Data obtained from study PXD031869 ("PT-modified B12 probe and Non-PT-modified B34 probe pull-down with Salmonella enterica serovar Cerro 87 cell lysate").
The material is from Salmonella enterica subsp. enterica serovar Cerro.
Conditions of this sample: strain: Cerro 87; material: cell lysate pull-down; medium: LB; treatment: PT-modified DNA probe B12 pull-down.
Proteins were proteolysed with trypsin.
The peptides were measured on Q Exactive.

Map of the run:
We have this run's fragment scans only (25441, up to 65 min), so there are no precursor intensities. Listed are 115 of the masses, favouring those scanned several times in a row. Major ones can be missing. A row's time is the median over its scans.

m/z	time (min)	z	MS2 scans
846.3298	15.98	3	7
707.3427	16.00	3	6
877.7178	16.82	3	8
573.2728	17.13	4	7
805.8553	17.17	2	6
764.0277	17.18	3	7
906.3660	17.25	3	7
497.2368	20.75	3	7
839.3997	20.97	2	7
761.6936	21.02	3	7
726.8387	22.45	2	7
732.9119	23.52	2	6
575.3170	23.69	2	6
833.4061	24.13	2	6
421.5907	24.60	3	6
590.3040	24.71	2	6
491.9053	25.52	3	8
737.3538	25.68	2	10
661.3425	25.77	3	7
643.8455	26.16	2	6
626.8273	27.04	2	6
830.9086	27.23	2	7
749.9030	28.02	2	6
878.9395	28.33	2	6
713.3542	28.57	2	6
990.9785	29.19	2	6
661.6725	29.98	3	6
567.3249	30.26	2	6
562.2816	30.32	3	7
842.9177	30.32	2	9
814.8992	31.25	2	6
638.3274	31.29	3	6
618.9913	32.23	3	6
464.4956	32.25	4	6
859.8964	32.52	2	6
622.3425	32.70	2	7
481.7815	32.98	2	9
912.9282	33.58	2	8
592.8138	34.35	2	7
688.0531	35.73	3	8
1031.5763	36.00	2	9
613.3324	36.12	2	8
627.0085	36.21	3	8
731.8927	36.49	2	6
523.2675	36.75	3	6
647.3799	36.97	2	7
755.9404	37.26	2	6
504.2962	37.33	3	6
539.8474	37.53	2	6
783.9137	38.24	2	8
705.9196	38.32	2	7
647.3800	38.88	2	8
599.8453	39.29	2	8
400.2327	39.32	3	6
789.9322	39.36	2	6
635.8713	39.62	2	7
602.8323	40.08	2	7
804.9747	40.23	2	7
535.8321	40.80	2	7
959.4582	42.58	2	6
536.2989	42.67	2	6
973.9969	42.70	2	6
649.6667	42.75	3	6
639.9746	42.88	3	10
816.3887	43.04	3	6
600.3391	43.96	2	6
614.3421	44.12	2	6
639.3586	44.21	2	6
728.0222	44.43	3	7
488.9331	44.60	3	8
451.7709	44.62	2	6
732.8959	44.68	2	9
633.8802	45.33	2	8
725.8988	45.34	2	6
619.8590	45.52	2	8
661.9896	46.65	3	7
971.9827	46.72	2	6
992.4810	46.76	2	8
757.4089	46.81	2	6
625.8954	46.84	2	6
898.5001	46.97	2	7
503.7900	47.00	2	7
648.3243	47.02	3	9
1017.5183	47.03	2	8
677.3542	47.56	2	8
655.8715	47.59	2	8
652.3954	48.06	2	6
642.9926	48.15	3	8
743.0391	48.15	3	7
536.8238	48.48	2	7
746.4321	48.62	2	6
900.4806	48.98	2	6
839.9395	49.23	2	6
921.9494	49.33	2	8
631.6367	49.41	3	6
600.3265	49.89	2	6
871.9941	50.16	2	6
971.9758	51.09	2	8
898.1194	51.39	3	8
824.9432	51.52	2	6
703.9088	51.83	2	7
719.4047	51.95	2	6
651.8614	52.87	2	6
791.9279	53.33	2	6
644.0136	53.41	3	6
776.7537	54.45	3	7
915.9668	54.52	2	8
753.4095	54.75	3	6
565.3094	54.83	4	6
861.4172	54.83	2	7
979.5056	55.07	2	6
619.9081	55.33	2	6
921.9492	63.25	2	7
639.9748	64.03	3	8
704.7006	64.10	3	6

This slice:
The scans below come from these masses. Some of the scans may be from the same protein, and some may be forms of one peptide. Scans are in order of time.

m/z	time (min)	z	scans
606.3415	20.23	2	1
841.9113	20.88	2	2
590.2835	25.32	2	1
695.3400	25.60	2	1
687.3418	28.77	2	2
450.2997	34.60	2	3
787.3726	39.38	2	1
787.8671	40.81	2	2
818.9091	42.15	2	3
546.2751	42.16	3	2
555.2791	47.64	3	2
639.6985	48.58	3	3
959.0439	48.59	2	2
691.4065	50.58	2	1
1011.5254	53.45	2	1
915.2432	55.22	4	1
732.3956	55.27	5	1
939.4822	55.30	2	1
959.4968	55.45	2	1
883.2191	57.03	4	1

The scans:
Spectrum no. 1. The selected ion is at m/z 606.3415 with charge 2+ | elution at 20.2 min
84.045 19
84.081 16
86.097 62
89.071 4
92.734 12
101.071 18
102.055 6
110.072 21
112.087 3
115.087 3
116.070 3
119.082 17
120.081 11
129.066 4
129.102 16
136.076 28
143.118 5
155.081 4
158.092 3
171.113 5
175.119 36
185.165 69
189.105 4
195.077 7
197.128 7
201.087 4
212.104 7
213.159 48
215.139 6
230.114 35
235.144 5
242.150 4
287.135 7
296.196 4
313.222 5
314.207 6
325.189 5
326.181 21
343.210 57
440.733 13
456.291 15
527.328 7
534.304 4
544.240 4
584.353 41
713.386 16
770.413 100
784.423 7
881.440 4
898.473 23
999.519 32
Possible sequences:
  VLTQGEGAIPAR	99%
Peak annotations: 84.045 = immonium E-H2O, 86.097 = immonium L/I, 101.071 = immonium Q, 102.055 = immonium E, 112.087 = immonium R-NH3, 129.066 = int GA, 158.092 = y1-NH3, 175.119 = y1, 185.165 = a2, 197.128 = int LT-H2O, 212.104 = int TQ-H2O, 213.159 = b2, 215.139 = int LT, 230.114 = int TQ, 242.150 = int GAI, 287.135 = int TQG, 296.196 = b3-H2O, 314.207 = b3, 326.181 = y3-NH3, 343.210 = y3, 440.733 = y9-H2O 2+, 456.291 = y4, 527.328 = y5, 584.353 = y6, 713.386 = y7, 770.413 = y8, 881.440 = y9-NH3, 898.473 = y9, 999.519 = y10

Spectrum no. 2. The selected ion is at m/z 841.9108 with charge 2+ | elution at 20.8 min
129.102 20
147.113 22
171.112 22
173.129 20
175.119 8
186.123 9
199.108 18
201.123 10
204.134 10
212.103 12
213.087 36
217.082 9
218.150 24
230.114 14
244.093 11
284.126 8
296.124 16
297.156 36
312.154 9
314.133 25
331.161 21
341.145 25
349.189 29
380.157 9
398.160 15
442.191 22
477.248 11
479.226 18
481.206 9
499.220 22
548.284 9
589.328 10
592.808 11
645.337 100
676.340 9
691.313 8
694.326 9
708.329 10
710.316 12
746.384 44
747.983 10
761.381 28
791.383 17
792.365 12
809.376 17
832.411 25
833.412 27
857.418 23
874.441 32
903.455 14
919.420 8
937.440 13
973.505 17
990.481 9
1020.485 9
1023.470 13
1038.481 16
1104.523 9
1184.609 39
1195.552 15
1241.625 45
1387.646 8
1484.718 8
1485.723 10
Possible sequences:
  TPDQGPNVQTPAQMAK	99%
Peak annotations: 129.102 = y1-H2O, 147.113 = y1, 171.112 = a2, 199.108 = b2, 201.123 = y2-NH3, 212.103 = int PN, 213.087 = int PD, 218.150 = y2, 230.114 = int QT, 244.093 = int DQ, 296.124 = b3-H2O, 297.156 = int PAQ, 314.133 = b3, 341.145 = int PDQ, 349.189 = y3, 442.191 = b4, 477.248 = y4, 481.206 = b5-H2O, 548.284 = y5, 592.808 = y11 2+, 645.337 = y6, 676.340 = y13-H2O 2+, 710.316 = b7, 746.384 = y7, 791.383 = y15 2+, 809.376 = b8, 857.418 = y8-NH3, 874.441 = y8, 919.420 = b9-H2O, 937.440 = b9, 973.505 = y9, 1038.481 = b10, 1184.609 = y11, 1241.625 = y12, 1484.718 = y14, 1485.723 = y14 13C

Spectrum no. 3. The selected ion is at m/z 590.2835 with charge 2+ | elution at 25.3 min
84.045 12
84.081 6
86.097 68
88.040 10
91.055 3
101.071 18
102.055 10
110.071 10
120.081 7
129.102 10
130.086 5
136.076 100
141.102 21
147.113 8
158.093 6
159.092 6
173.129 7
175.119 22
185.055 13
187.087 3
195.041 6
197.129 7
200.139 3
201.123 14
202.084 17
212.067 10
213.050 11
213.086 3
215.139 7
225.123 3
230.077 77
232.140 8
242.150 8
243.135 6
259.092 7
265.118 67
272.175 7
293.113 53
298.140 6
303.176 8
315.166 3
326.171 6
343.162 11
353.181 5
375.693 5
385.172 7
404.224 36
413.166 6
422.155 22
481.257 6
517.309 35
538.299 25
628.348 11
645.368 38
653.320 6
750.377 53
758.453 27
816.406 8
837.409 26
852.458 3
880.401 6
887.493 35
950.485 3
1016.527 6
Possible sequences:
  DNLSPDLSYR	99%
Peak annotations: 86.097 = immonium L/I, 88.040 = a1, 136.076 = immonium Y, 158.093 = y1-NH3, 173.129 = int LS-CO, 175.119 = y1, 201.123 = int LS, 202.084 = a2, 212.067 = b2-H2O, 213.050 = b2-NH3, 213.086 = int PD, 230.077 = b2, 315.166 = a3, 326.171 = int PDL, 343.162 = b3, 375.693 = y6 2+, 413.166 = b4-NH3, 538.299 = y4, 653.320 = y5, 750.377 = y6, 837.409 = y7, 950.485 = y8
Probably co-isolated: YEELQITAGR [z=2] - 232.140 = y2, 293.113 = b2, 303.176 = y3, 404.224 = y4, 422.155 = b3, 517.309 = y5, 645.368 = y6, 758.453 = y7, 887.493 = y8

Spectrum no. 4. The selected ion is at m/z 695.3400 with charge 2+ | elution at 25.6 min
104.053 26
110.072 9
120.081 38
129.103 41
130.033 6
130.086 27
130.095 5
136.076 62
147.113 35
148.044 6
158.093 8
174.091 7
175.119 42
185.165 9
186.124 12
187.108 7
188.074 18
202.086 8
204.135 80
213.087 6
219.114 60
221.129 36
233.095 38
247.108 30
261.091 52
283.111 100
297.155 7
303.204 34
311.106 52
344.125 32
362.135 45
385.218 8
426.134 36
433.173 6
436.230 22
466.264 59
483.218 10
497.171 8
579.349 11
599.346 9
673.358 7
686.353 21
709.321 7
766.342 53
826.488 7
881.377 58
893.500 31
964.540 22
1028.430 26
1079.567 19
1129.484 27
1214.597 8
Possible sequences:
  M[Oxidation]YDAGGTVIYVGK	99%
Peak annotations: 104.053 = immonium M, 129.103 = y1-H2O, 130.086 = y1-NH3, 136.076 = immonium Y, 147.113 = y1, 186.124 = y2-H2O, 187.108 = y2-NH3, 204.135 = y2, 247.108 = b2-CH4SO, 283.111 = a2, 303.204 = y3, 311.106 = b2, 362.135 = b3-CH4SO, 426.134 = b3, 433.173 = b4-CH4SO, 466.264 = y4, 497.171 = b4, 579.349 = y5, 893.500 = y9, 964.540 = y10, 1079.567 = y11

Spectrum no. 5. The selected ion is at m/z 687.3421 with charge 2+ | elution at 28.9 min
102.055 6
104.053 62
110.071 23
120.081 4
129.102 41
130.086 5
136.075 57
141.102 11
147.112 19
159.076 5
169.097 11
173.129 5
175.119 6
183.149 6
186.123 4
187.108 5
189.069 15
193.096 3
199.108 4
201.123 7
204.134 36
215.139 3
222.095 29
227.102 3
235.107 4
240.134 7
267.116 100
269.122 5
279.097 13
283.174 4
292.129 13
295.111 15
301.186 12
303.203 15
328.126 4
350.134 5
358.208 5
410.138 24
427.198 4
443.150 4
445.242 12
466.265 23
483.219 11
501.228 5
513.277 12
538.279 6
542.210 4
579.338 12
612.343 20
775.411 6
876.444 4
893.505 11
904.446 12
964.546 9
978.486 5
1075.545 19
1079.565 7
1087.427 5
Relative to scan 4, this peptide measures about 16.00 Da lighter. Recurring here: scan 4's y1, y2, y3, y4, y9, y10 and y11. Shifted by that mass: that scan's b2 to 295.111, b3 to 410.138.
Possible sequences:
  MYDAGGTVIYVGK	99%
Peak annotations: 104.053 = immonium M, 129.102 = y1-H2O, 130.086 = y1-NH3, 136.075 = immonium Y, 147.112 = y1, 159.076 = int GT, 173.129 = int TV-CO, 186.123 = y2-H2O, 187.108 = y2-NH3, 201.123 = int TV, 204.134 = y2, 267.116 = a2, 279.097 = int YD, 295.111 = b2, 303.203 = y3, 350.134 = int YDA, 410.138 = b3, 466.265 = y4, 893.505 = y9, 964.546 = y10, 1079.565 = y11

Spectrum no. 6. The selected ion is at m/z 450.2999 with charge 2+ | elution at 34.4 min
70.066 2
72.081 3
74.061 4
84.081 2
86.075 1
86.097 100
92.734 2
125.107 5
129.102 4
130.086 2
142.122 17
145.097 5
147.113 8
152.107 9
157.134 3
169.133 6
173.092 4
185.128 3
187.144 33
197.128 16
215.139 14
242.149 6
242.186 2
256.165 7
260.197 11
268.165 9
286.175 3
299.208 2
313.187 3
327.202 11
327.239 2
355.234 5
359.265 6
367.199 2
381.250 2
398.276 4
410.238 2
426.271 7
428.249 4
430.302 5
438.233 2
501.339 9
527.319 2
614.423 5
Possible sequences:
  LTALAAVLK	99%
Peak annotations: 72.081 = immonium V, 74.061 = immonium T, 84.081 = immonium K-NH3, 86.097 = immonium L/I, 129.102 = y1-H2O, 130.086 = y1-NH3, 145.097 = int TA-CO, 147.113 = y1, 157.134 = int AL-CO, 173.092 = int TA, 185.128 = int AL, 187.144 = a2, 197.128 = b2-H2O, 215.139 = b2, 242.149 = int AAV, 242.186 = y2-H2O, 256.165 = int ALA, 260.197 = y2, 268.165 = b3-H2O, 286.175 = b3, 327.202 = int ALAA, 355.234 = int LAAV, 359.265 = y3, 381.250 = b4-H2O, 430.302 = y4, 501.339 = y5, 614.423 = y6

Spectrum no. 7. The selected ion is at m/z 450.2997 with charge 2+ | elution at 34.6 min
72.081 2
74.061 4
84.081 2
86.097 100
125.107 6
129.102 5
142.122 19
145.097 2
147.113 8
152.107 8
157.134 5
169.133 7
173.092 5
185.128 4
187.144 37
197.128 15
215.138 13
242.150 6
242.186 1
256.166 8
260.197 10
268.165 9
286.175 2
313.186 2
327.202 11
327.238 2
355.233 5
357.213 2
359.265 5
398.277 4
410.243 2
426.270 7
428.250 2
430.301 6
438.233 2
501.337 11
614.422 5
The same precursor as scan 6 and at about the same time. Shared peaks include that scan's b2, b3, y1, y2, y3, y4, y5 and y6.
Possible sequences:
  LTALAAVLK	99%
Peak annotations: 72.081 = immonium V, 74.061 = immonium T, 84.081 = immonium K-NH3, 86.097 = immonium L/I, 129.102 = y1-H2O, 145.097 = int TA-CO, 147.113 = y1, 157.134 = int AL-CO, 173.092 = int TA, 185.128 = int AL, 187.144 = a2, 197.128 = b2-H2O, 215.138 = b2, 242.150 = int AAV, 242.186 = y2-H2O, 256.166 = int ALA, 260.197 = y2, 268.165 = b3-H2O, 286.175 = b3, 327.202 = int ALAA, 355.233 = int LAAV, 357.213 = int TALA, 359.265 = y3, 430.301 = y4, 501.337 = y5, 614.422 = y6

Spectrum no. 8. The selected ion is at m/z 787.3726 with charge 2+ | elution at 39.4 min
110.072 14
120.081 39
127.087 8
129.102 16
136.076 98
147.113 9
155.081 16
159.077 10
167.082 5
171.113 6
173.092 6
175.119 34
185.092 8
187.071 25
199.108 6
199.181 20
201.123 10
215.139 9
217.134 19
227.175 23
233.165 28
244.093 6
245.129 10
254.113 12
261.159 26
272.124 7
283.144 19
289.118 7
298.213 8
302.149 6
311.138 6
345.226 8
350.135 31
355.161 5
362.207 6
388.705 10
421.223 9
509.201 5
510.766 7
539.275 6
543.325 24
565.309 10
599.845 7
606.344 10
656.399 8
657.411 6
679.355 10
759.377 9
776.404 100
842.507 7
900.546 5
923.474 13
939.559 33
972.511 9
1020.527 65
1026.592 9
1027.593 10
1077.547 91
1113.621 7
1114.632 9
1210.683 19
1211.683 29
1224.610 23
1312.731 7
Possible sequences:
  GEYFGPFPNGYAVR	99%
Peak annotations: 120.081 = immonium F, 127.087 = int GP-CO, 136.076 = immonium Y, 155.081 = int GP, 159.077 = a2, 171.113 = int AV, 175.119 = y1, 187.071 = b2, 217.134 = int PF-CO, 245.129 = int PF, 283.144 = int YF-CO, 302.149 = int FGP, 311.138 = int YF, 345.226 = y3, 350.135 = b3, 388.705 = y7 2+, 510.766 = y9 2+, 539.275 = y10 2+, 565.309 = y5, 679.355 = y6, 759.377 = y7-NH3, 776.404 = y7, 923.474 = y8, 1020.527 = y9, 1077.547 = y10, 1224.610 = y11

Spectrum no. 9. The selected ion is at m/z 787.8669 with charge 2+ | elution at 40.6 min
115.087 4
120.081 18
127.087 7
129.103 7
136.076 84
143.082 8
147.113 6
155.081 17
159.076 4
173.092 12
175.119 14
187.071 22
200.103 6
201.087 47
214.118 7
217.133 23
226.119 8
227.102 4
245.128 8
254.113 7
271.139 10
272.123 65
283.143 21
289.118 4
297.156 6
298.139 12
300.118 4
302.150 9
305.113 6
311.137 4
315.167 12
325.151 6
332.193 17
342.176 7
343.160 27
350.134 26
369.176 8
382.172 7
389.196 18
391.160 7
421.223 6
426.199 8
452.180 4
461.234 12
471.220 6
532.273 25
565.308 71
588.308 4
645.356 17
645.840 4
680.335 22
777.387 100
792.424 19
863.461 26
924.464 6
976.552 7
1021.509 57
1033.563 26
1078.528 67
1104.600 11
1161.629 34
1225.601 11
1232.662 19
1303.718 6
Against scan 8, the neutral mass is about 0.99 Da heavier. Shared peaks include scan 8's b2, b3, y1 and y5. Moved by the same mass, divided by the ion's charge: scan 8's y6 to 680.335, y7 to 777.387, y7 2+ to 389.196, y8 to 924.464, y9 to 1021.509.
Possible sequences:
  GEYFGPFPN[Deamidated]GYAVR	99%
Peak annotations: 120.081 = immonium F, 127.087 = int GP-CO, 136.076 = immonium Y, 155.081 = int GP, 159.076 = a2, 175.119 = y1, 187.071 = b2, 217.133 = int PF-CO, 245.128 = int PF, 283.143 = int YF-CO, 302.150 = int FGP, 311.137 = int YF, 350.134 = b3, 389.196 = y7 2+, 565.308 = y5, 680.335 = y6, 777.387 = y7, 924.464 = y8, 1021.509 = y9, 1078.528 = y10, 1225.601 = y11

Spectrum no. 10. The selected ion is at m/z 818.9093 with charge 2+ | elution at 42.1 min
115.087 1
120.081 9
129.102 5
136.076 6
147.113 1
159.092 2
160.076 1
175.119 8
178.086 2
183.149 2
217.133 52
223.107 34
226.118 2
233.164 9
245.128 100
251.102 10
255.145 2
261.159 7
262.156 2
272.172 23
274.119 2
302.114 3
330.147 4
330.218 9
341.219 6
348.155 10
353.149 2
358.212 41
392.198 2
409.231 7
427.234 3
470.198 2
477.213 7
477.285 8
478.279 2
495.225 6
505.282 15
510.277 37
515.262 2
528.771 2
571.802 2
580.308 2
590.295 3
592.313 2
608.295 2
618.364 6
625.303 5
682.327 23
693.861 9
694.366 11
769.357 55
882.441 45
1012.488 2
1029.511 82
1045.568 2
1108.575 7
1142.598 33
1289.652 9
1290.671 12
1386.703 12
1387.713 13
Possible sequences:
  SYPFIFLSGDTHPR	99%
Peak annotations: 120.081 = immonium F, 136.076 = immonium Y, 175.119 = y1, 217.133 = int PF-CO, 223.107 = a2, 233.164 = int FI-CO, 245.128 = int PF, 251.102 = b2, 255.145 = y2-NH3, 261.159 = int FI, 272.172 = y2, 330.147 = b3-H2O, 348.155 = b3, 358.212 = int PFI, 409.231 = y3, 477.213 = b4-H2O, 495.225 = b4, 505.282 = int PFIF, 510.277 = y4, 515.262 = y9 2+, 571.802 = y10 2+, 590.295 = b5-H2O, 618.364 = int PFIFL, 625.303 = y5, 682.327 = y6, 693.861 = y12 2+, 694.366 = y12 2+ 13C, 769.357 = y7, 882.441 = y8, 1012.488 = y9-NH3, 1029.511 = y9, 1142.598 = y10, 1289.652 = y11, 1386.703 = y12, 1387.713 = y12 13C

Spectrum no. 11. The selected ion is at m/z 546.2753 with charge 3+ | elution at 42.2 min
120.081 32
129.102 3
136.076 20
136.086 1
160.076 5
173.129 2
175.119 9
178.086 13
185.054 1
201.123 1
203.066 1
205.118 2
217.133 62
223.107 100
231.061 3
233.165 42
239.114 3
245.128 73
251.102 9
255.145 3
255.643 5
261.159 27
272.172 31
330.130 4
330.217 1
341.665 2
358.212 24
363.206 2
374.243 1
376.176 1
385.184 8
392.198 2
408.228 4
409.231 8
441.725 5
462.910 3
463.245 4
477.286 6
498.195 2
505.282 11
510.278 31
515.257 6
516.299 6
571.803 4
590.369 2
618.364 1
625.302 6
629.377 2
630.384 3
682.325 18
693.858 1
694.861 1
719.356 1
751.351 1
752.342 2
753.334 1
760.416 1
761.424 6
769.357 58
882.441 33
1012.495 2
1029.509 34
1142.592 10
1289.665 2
Same neutral mass as scan 10, in a different charge state and at about the same time. The peaks in common include that scan's y7, y8, y9, y9 2+, y10, y10 2+, y11 and y12 2+.
Possible sequences:
  SYPFIFLSGDTHPR	99%
Peak annotations: 120.081 = immonium F, 136.076 = immonium Y, 173.129 = int LS-CO, 175.119 = y1, 201.123 = int LS, 205.118 = y3 2+, 217.133 = int PF-CO, 223.107 = a2, 233.165 = int FI-CO, 239.114 = int TH, 245.128 = int PF, 251.102 = b2, 255.145 = y2-NH3, 255.643 = y4 2+, 261.159 = int FI, 272.172 = y2, 341.665 = y6 2+, 358.212 = int PFI, 374.243 = int IFL, 376.176 = y7-H2O 2+, 385.184 = y7 2+, 408.228 = int FIF, 409.231 = y3, 441.725 = y8 2+, 462.910 = y12 3+, 463.245 = y12 3+ 13C, 505.282 = int PFIF, 510.278 = y4, 515.257 = y9 2+, 571.803 = y10 2+, 618.364 = int PFIFL, 625.302 = y5, 682.325 = y6, 693.858 = y12 2+, 751.351 = y7-H2O, 769.357 = y7, 882.441 = y8, 1029.509 = y9, 1142.592 = y10, 1289.665 = y11

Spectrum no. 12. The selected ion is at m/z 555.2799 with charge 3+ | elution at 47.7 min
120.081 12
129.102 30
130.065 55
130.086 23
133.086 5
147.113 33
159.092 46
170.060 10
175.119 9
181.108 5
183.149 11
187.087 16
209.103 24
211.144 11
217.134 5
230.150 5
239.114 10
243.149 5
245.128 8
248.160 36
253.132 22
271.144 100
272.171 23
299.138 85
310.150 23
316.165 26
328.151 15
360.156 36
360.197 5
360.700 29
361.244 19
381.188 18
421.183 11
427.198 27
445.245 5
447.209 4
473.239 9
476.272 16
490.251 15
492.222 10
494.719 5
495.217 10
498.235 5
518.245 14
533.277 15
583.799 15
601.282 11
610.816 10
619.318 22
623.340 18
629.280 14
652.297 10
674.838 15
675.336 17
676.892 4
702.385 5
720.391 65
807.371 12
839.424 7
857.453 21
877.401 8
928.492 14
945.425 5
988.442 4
Possible sequences: no confident match

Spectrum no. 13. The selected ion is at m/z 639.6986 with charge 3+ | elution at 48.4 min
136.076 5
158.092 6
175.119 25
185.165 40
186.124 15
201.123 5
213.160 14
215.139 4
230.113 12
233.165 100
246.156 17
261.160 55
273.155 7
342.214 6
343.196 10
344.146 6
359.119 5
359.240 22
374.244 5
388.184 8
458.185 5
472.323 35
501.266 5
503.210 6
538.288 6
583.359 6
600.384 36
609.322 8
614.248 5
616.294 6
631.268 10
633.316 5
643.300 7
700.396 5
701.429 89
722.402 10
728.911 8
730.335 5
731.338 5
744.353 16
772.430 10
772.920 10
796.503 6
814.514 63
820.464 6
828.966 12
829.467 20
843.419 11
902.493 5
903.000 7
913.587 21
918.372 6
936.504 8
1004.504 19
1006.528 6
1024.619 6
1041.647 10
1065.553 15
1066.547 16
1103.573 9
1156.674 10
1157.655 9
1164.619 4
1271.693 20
Possible sequences:
  LFLSGKDDQVLTQLIAR	99%
Peak annotations: 158.092 = y1-NH3, 175.119 = y1, 185.165 = int VL-CO, 186.124 = int GK, 201.123 = int LS, 213.160 = int VL, 215.139 = int LT, 230.113 = int TQ, 233.165 = a2, 246.156 = y2, 261.160 = b2, 273.155 = int SGK, 342.214 = y3-NH3, 343.196 = int LTQ, 359.119 = int DDQ, 359.240 = y3, 374.244 = b3, 388.184 = int SGKD, 458.185 = int DDQV, 472.323 = y4, 583.359 = y5-NH3, 600.384 = y5, 700.396 = y12 2+, 701.429 = y6, 728.911 = y13 2+, 772.430 = y14 2+, 796.503 = y7-H2O, 814.514 = y7, 828.966 = y15 2+, 829.467 = y15 2+ 13C, 902.493 = y16 2+, 903.000 = y16 2+ 13C, 913.587 = y8, 1004.504 = b9, 1024.619 = y9-NH3, 1041.647 = y9, 1103.573 = b10, 1156.674 = y10, 1271.693 = y11

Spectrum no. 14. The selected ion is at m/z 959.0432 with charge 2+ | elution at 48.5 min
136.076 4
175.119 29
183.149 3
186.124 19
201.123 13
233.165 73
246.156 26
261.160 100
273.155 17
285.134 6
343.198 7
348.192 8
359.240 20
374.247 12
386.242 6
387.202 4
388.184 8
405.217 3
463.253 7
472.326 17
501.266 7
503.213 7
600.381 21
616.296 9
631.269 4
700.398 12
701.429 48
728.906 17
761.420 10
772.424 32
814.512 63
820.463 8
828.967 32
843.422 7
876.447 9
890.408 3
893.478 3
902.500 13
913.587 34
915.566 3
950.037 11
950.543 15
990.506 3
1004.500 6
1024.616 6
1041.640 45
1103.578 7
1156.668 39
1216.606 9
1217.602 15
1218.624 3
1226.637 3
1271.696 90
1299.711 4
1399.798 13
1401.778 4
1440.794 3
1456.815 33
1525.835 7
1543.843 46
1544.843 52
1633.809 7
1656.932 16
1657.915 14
Same neutral mass as scan 13, in a different charge state and at about the same time. The peaks in common include that scan's y9, y10, y11, y12 2+, y13 2+, y14 2+, y15 2+ and y16 2+.
Possible sequences:
  LFLSGKDDQVLTQLIAR	99%
Peak annotations: 175.119 = y1, 186.124 = int GK, 201.123 = int LS, 233.165 = a2, 246.156 = y2, 261.160 = b2, 273.155 = int SGK, 343.198 = int LTQ, 348.192 = int FLS, 359.240 = y3, 374.247 = b3, 386.242 = int LSGK, 388.184 = int SGKD, 472.326 = y4, 600.381 = y5, 700.398 = y12 2+, 701.429 = y6, 728.906 = y13 2+, 761.420 = b7, 772.424 = y14 2+, 814.512 = y7, 820.463 = y15-NH3 2+, 828.967 = y15 2+, 876.447 = b8, 902.500 = y16 2+, 913.587 = y8, 950.037 = prec-H2O 2+, 950.543 = prec-H2O 2+ 13C, 1004.500 = b9, 1024.616 = y9-NH3, 1041.640 = y9, 1103.578 = b10, 1156.668 = y10, 1271.696 = y11, 1399.798 = y12, 1456.815 = y13, 1525.835 = y14-H2O, 1543.843 = y14, 1544.843 = y14 13C, 1656.932 = y15

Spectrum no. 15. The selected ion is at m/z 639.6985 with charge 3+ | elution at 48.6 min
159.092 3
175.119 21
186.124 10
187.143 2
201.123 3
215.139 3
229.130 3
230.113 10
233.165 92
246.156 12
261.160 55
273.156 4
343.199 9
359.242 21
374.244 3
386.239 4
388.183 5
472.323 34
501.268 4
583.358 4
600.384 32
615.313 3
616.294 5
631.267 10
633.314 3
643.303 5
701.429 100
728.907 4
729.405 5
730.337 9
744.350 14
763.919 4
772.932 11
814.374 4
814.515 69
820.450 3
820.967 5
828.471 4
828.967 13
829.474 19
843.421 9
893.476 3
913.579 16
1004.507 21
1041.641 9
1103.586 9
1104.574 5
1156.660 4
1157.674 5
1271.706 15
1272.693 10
The same precursor as scan 13 and at about the same time. Recurring here: that scan's y6, y7, y8, y9, y10, y11, y13 2+ and y15 2+.
Possible sequences:
  LFLSGKDDQVLTQLIAR	99%
Peak annotations: 175.119 = y1, 186.124 = int GK, 187.143 = int LT-CO, 201.123 = int LS, 215.139 = int LT, 229.130 = y2-NH3, 230.113 = int TQ, 233.165 = a2, 246.156 = y2, 261.160 = b2, 273.156 = int SGK, 343.199 = int LTQ, 359.242 = y3, 374.244 = b3, 386.239 = int LSGK, 388.183 = int SGKD, 472.323 = y4, 583.358 = y5-NH3, 600.384 = y5, 701.429 = y6, 728.907 = y13 2+, 729.405 = y13 2+ 13C, 763.919 = y14-NH3 2+, 814.515 = y7, 820.450 = y15-NH3 2+, 828.967 = y15 2+, 829.474 = y15 2+ 13C, 913.579 = y8, 1004.507 = b9, 1041.641 = y9, 1103.586 = b10, 1156.660 = y10, 1271.706 = y11

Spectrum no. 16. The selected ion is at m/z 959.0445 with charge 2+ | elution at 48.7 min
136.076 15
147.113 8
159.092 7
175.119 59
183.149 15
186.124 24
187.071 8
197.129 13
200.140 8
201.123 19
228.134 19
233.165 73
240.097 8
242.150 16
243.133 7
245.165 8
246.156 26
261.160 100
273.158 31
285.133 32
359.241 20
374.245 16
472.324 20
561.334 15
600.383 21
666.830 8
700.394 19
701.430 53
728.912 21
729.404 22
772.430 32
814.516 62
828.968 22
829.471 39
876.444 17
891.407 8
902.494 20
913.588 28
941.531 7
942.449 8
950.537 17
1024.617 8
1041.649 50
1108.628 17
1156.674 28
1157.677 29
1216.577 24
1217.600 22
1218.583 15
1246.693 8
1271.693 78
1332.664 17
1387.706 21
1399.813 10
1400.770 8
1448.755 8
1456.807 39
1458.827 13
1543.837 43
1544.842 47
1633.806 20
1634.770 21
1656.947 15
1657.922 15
The same neutral mass as scan 13, in a different charge state and at about the same time. Recurring here: that scan's y9, y10, y11, y12 2+, y13 2+, y14 2+, y15 2+ and y16 2+.
Possible sequences:
  LFLSGKDDQVLTQLIAR	99%
Peak annotations: 175.119 = y1, 186.124 = int GK, 200.140 = int QV-CO, 201.123 = int LS, 228.134 = int QV, 233.165 = a2, 242.150 = int QL, 246.156 = y2, 261.160 = b2, 273.158 = int SGK, 359.241 = y3, 374.245 = b3, 472.324 = y4, 600.383 = y5, 700.394 = y12 2+, 701.430 = y6, 728.912 = y13 2+, 772.430 = y14 2+, 814.516 = y7, 828.968 = y15 2+, 829.471 = y15 2+ 13C, 876.444 = b8, 902.494 = y16 2+, 913.588 = y8, 950.537 = prec-NH3 2+, 1024.617 = y9-NH3, 1041.649 = y9, 1156.674 = y10, 1157.677 = y10 13C, 1271.693 = y11, 1399.813 = y12, 1456.807 = y13, 1543.837 = y14, 1544.842 = y14 13C, 1656.947 = y15

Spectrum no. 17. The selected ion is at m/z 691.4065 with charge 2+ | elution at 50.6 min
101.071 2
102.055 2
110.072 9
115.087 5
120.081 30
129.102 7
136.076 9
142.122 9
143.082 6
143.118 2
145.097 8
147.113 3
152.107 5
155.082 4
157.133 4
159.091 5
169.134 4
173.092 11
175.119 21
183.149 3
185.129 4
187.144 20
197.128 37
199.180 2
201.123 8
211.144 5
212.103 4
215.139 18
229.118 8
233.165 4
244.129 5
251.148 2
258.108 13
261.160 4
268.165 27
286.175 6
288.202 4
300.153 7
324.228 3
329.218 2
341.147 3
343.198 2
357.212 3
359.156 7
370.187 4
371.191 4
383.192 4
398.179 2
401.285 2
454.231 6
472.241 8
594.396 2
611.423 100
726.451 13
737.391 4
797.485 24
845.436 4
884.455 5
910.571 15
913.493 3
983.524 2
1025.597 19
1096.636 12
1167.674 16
Possible sequences:
  LTAADLADPLLLR	99%
Peak annotations: 115.087 = int AA-CO, 143.082 = int AA, 145.097 = int TA-CO, 155.082 = int TA-H2O, 157.133 = int LA-CO, 173.092 = int TA, 175.119 = y1, 183.149 = int PL-CO, 185.129 = int LA, 187.144 = a2, 197.128 = b2-H2O, 201.123 = int DL-CO, 211.144 = int PL, 215.139 = b2, 229.118 = int DL, 244.129 = int TAA, 258.108 = int AAD, 268.165 = b3-H2O, 286.175 = b3, 288.202 = y2, 300.153 = int ADL, 324.228 = int PLL, 329.218 = a4, 357.212 = b4, 359.156 = int TAAD, 371.191 = int AADL, 401.285 = y3, 454.231 = b5-H2O, 472.241 = b5, 594.396 = y5-NH3, 611.423 = y5, 726.451 = y6, 797.485 = y7, 910.571 = y8, 1025.597 = y9, 1096.636 = y10, 1167.674 = y11

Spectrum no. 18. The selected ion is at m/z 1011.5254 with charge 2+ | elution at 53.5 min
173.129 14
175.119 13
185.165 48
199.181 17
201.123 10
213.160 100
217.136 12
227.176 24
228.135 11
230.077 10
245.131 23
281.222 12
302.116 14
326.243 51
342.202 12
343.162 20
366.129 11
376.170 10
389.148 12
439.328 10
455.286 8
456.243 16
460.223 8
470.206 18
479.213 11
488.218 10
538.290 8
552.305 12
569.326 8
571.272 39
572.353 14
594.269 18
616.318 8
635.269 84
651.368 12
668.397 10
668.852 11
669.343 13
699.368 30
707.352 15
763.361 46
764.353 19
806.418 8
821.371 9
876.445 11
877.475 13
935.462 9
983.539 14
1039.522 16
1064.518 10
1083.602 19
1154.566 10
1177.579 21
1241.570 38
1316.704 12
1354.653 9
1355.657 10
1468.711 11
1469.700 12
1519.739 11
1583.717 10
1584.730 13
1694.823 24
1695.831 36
Possible sequences: no peptide assigned

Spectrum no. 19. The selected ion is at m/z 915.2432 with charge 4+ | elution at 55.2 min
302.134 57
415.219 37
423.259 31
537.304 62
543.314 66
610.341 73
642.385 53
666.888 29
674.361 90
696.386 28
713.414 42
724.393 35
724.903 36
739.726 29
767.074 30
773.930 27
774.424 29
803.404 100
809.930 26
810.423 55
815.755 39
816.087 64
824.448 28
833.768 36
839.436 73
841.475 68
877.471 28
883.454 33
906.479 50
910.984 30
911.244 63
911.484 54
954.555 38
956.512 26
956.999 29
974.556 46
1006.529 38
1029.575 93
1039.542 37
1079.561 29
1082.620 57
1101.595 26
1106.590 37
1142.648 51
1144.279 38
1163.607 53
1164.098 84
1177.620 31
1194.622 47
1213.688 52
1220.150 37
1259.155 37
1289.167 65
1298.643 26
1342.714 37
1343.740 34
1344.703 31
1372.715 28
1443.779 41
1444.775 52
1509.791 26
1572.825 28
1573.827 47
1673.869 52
Possible sequences:
  KTEALVAQIQHIDVTVTHTETEALLLEHNYIK	99%
Peak annotations: 302.134 = int TEA, 415.219 = int TEAL, 423.259 = y3, 537.304 = y4, 543.314 = b5, 610.341 = b11 2+, 642.385 = b6, 666.888 = b12 2+, 674.361 = y5, 696.386 = b7-NH3, 713.414 = b7, 724.393 = b13 2+, 773.930 = b14 2+, 803.404 = y6, 815.755 = b22 3+, 816.087 = b22 3+ 13C, 824.448 = b15 2+, 839.436 = b23 3+, 841.475 = b8, 910.984 = prec-NH3 4+, 954.555 = b9, 956.512 = y16 2+, 1029.575 = y8, 1082.620 = b10, 1142.648 = y9, 1163.607 = y20 2+, 1213.688 = y10, 1220.150 = y21 2+, 1342.714 = y11, 1443.779 = y12, 1444.775 = y12 13C, 1572.825 = y13, 1573.827 = y13 13C, 1673.869 = y14

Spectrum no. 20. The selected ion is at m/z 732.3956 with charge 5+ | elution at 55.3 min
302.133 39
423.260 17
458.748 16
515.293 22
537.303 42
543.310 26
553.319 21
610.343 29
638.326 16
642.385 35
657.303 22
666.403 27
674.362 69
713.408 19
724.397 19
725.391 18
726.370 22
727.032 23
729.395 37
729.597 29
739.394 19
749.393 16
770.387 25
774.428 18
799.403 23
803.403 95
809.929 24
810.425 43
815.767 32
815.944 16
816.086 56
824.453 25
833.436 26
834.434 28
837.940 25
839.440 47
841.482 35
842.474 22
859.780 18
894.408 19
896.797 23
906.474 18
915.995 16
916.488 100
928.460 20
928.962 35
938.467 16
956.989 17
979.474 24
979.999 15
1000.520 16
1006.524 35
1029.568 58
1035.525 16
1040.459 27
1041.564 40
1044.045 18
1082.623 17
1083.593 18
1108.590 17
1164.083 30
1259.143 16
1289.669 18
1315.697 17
Same neutral mass as scan 19, in a different charge state and at about the same time. The peaks in common include that scan's b15 2+, b22 3+, b23 3+, y3, y4, y5, y6 and y8.
Possible sequences:
  KTEALVAQIQHIDVTVTHTETEALLLEHNYIK	99%
Peak annotations: 302.133 = int TEA, 423.260 = y3, 458.748 = y7 2+, 515.293 = y8 2+, 537.303 = y4, 543.310 = b5, 610.343 = b11 2+, 642.385 = b6, 674.362 = y5, 713.408 = b7, 724.397 = b13 2+, 803.403 = y6, 815.767 = b22 3+, 815.944 = b15-NH3 2+, 824.453 = b15 2+, 839.440 = b23 3+, 841.482 = b8, 915.995 = b17-NH3 2+, 916.488 = y7, 1029.568 = y8, 1082.623 = b10

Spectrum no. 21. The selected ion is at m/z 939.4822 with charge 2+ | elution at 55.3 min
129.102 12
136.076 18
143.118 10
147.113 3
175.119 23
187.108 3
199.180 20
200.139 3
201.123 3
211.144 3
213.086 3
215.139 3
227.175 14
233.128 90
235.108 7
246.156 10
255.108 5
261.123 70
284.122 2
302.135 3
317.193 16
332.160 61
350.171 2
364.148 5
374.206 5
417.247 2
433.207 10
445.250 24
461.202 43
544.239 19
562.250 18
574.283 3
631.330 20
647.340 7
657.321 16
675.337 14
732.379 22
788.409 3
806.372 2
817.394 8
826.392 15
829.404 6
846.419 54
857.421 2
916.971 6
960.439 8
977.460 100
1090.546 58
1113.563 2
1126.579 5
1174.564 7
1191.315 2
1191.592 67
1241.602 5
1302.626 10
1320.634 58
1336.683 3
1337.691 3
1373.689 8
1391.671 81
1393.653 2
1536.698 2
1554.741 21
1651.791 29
Possible sequences:
  LLPYAETLMNTWQAAR	99%
Peak annotations: 136.076 = immonium Y, 175.119 = y1, 199.180 = a2, 211.144 = int LP, 215.139 = int TL, 227.175 = b2, 233.128 = int PY-CO, 235.108 = int YA, 246.156 = y2, 261.123 = int PY, 284.122 = int AET-H2O, 302.135 = int AET, 317.193 = y3, 332.160 = int PYA, 364.148 = int YAE, 374.206 = int LPY, 445.250 = y4, 461.202 = int PYAE, 562.250 = int PYAET, 631.330 = y5, 675.337 = int PYAETL, 732.379 = y6, 817.394 = y14-H2O 2+, 826.392 = y14 2+, 846.419 = y7, 960.439 = y8-NH3, 977.460 = y8, 1090.546 = y9, 1174.564 = y10-NH3, 1191.592 = y10, 1302.626 = y11-H2O, 1320.634 = y11, 1391.671 = y12, 1554.741 = y13, 1651.791 = y14

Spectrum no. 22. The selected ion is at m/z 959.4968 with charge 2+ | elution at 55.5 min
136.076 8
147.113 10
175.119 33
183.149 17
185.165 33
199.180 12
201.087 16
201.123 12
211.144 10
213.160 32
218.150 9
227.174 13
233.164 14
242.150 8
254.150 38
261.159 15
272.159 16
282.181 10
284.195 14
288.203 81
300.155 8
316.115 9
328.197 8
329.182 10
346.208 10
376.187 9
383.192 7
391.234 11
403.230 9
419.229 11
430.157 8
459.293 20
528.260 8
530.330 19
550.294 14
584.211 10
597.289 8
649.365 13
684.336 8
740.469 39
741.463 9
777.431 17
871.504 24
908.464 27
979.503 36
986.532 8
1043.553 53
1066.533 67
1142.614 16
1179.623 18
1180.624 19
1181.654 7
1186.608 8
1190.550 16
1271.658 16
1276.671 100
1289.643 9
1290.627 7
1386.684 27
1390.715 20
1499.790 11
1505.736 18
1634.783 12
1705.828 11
Possible sequences:
  LVAEDNPISAMQVFDLR	90%
Peak annotations: 175.119 = y1, 183.149 = int PI-CO, 185.165 = a2, 201.087 = int AE, 201.123 = int IS, 211.144 = int PI, 213.160 = b2, 254.150 = int ISA-H2O, 272.159 = int ISA, 284.195 = b3, 288.203 = y2, 300.155 = int VAE, 316.115 = int AED, 376.187 = int FDL, 403.230 = y3, 430.157 = int AEDN, 528.260 = b5, 550.294 = y4, 649.365 = y5, 777.431 = y6, 908.464 = y7, 979.503 = y8, 1066.533 = y9, 1179.623 = y10, 1180.624 = y10 13C, 1276.671 = y11, 1390.715 = y12, 1505.736 = y13, 1634.783 = y14, 1705.828 = y15

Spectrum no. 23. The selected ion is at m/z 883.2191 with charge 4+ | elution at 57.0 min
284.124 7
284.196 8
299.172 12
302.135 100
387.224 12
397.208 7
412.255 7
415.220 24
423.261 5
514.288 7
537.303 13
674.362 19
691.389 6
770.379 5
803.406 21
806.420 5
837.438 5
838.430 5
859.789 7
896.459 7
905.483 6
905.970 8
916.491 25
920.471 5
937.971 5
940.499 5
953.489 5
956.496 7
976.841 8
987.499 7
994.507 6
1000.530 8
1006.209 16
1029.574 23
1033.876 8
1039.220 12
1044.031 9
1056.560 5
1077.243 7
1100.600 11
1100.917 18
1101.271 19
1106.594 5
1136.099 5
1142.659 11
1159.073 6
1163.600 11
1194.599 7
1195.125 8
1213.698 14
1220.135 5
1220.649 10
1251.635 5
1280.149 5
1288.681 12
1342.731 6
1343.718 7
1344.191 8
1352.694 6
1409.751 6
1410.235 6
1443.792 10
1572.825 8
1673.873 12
Against scan 20, this peptide measures about 128.09 Da lighter. The peaks in common include that scan's y3, y4, y5, y6, y7 and y8. Moved by the same mass: that scan's b5 to 415.220 (b4 here), b6 to 514.288 (b5 here).
Possible sequences:
  TEALVAQIQHIDVTVTHTETEALLLEHNYIK	99%
Peak annotations: 284.124 = b3-H2O, 284.196 = int ALV, 299.172 = int VAQ, 302.135 = b3, 387.224 = a4, 397.208 = b4-H2O, 412.255 = int LVAQ, 415.220 = b4, 423.261 = y3, 514.288 = b5, 537.303 = y4, 674.362 = y5, 803.406 = y6, 837.438 = y14 2+, 905.970 = y15 2+, 916.491 = y7, 956.496 = y16 2+, 1029.574 = y8, 1039.220 = y27 3+, 1044.031 = b19 2+, 1056.560 = y18 2+, 1100.600 = y29 3+, 1142.659 = y9, 1163.600 = y20 2+, 1194.599 = b22 2+, 1213.698 = y10, 1220.135 = y21 2+, 1280.149 = y22-NH3 2+, 1288.681 = y22 2+, 1342.731 = y11, 1344.191 = y23-NH3 2+, 1352.694 = y23 2+, 1443.792 = y12, 1572.825 = y13, 1673.873 = y14

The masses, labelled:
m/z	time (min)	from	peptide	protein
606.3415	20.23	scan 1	VLTQGEGAIPAR	Peptidyl-prolyl cis-trans isomerase (A0A2T9QDG2)
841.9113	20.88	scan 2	TPDQGPNVQTPAQMAK	Succinate dehydrogenase iron-sulfur subunit (A0A2T9QDB2)
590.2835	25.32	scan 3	DNLSPDLSYR	Succinate dehydrogenase iron-sulfur subunit (A0A2T9QDB2)
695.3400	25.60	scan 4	M[Oxidation]YDAGGTVIYVGK	uvrC
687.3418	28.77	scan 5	MYDAGGTVIYVGK	uvrC
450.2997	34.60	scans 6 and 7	LTALAAVLK	a variant or close relative of uvrC
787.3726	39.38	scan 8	GEYFGPFPNGYAVR	uvrC
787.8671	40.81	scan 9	GEYFGPFPN[Deamidated]GYAVR	uvrC
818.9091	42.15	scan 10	SYPFIFLSGDTHPR	uvrC
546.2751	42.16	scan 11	SYPFIFLSGDTHPR	uvrC
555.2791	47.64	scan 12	unassigned	-
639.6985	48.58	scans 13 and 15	LFLSGKDDQVLTQLIAR	uvrC
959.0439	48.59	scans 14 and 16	LFLSGKDDQVLTQLIAR	uvrC
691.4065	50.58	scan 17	LTAADLADPLLLR	astB
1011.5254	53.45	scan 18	unassigned	-
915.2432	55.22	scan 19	KTEALVAQIQHIDVTVTHTETEALLLEHNYIK	uvrC
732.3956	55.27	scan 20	KTEALVAQIQHIDVTVTHTETEALLLEHNYIK	uvrC
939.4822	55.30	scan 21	LLPYAETLMNTWQAAR	hdfR
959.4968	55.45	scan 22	LVAEDNPISAMQVFDLR	astB
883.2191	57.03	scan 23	TEALVAQIQHIDVTVTHTETEALLLEHNYIK	uvrC

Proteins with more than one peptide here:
- Scans 2 and 3: 2 peptides of Succinate dehydrogenase iron-sulfur subunit (A6E75_01945, A0A2T9QDB2). These scans cover residues 46-55 and 127-142 of its 244 residues.
- Scans 4, 5, 6, 7, 8, 9, 10, 11, 13, 14, 15, 16, 19, 20 and 23: 7 peptides of UvrABC system protein C (uvrC, O66041) or of its close relatives.
- Scans 17 and 22: 2 peptides of N-succinylarginine dihydrolase (astB, Q8ZPU9). These scans cover residues 338-354 and 406-418 of its 447 residues.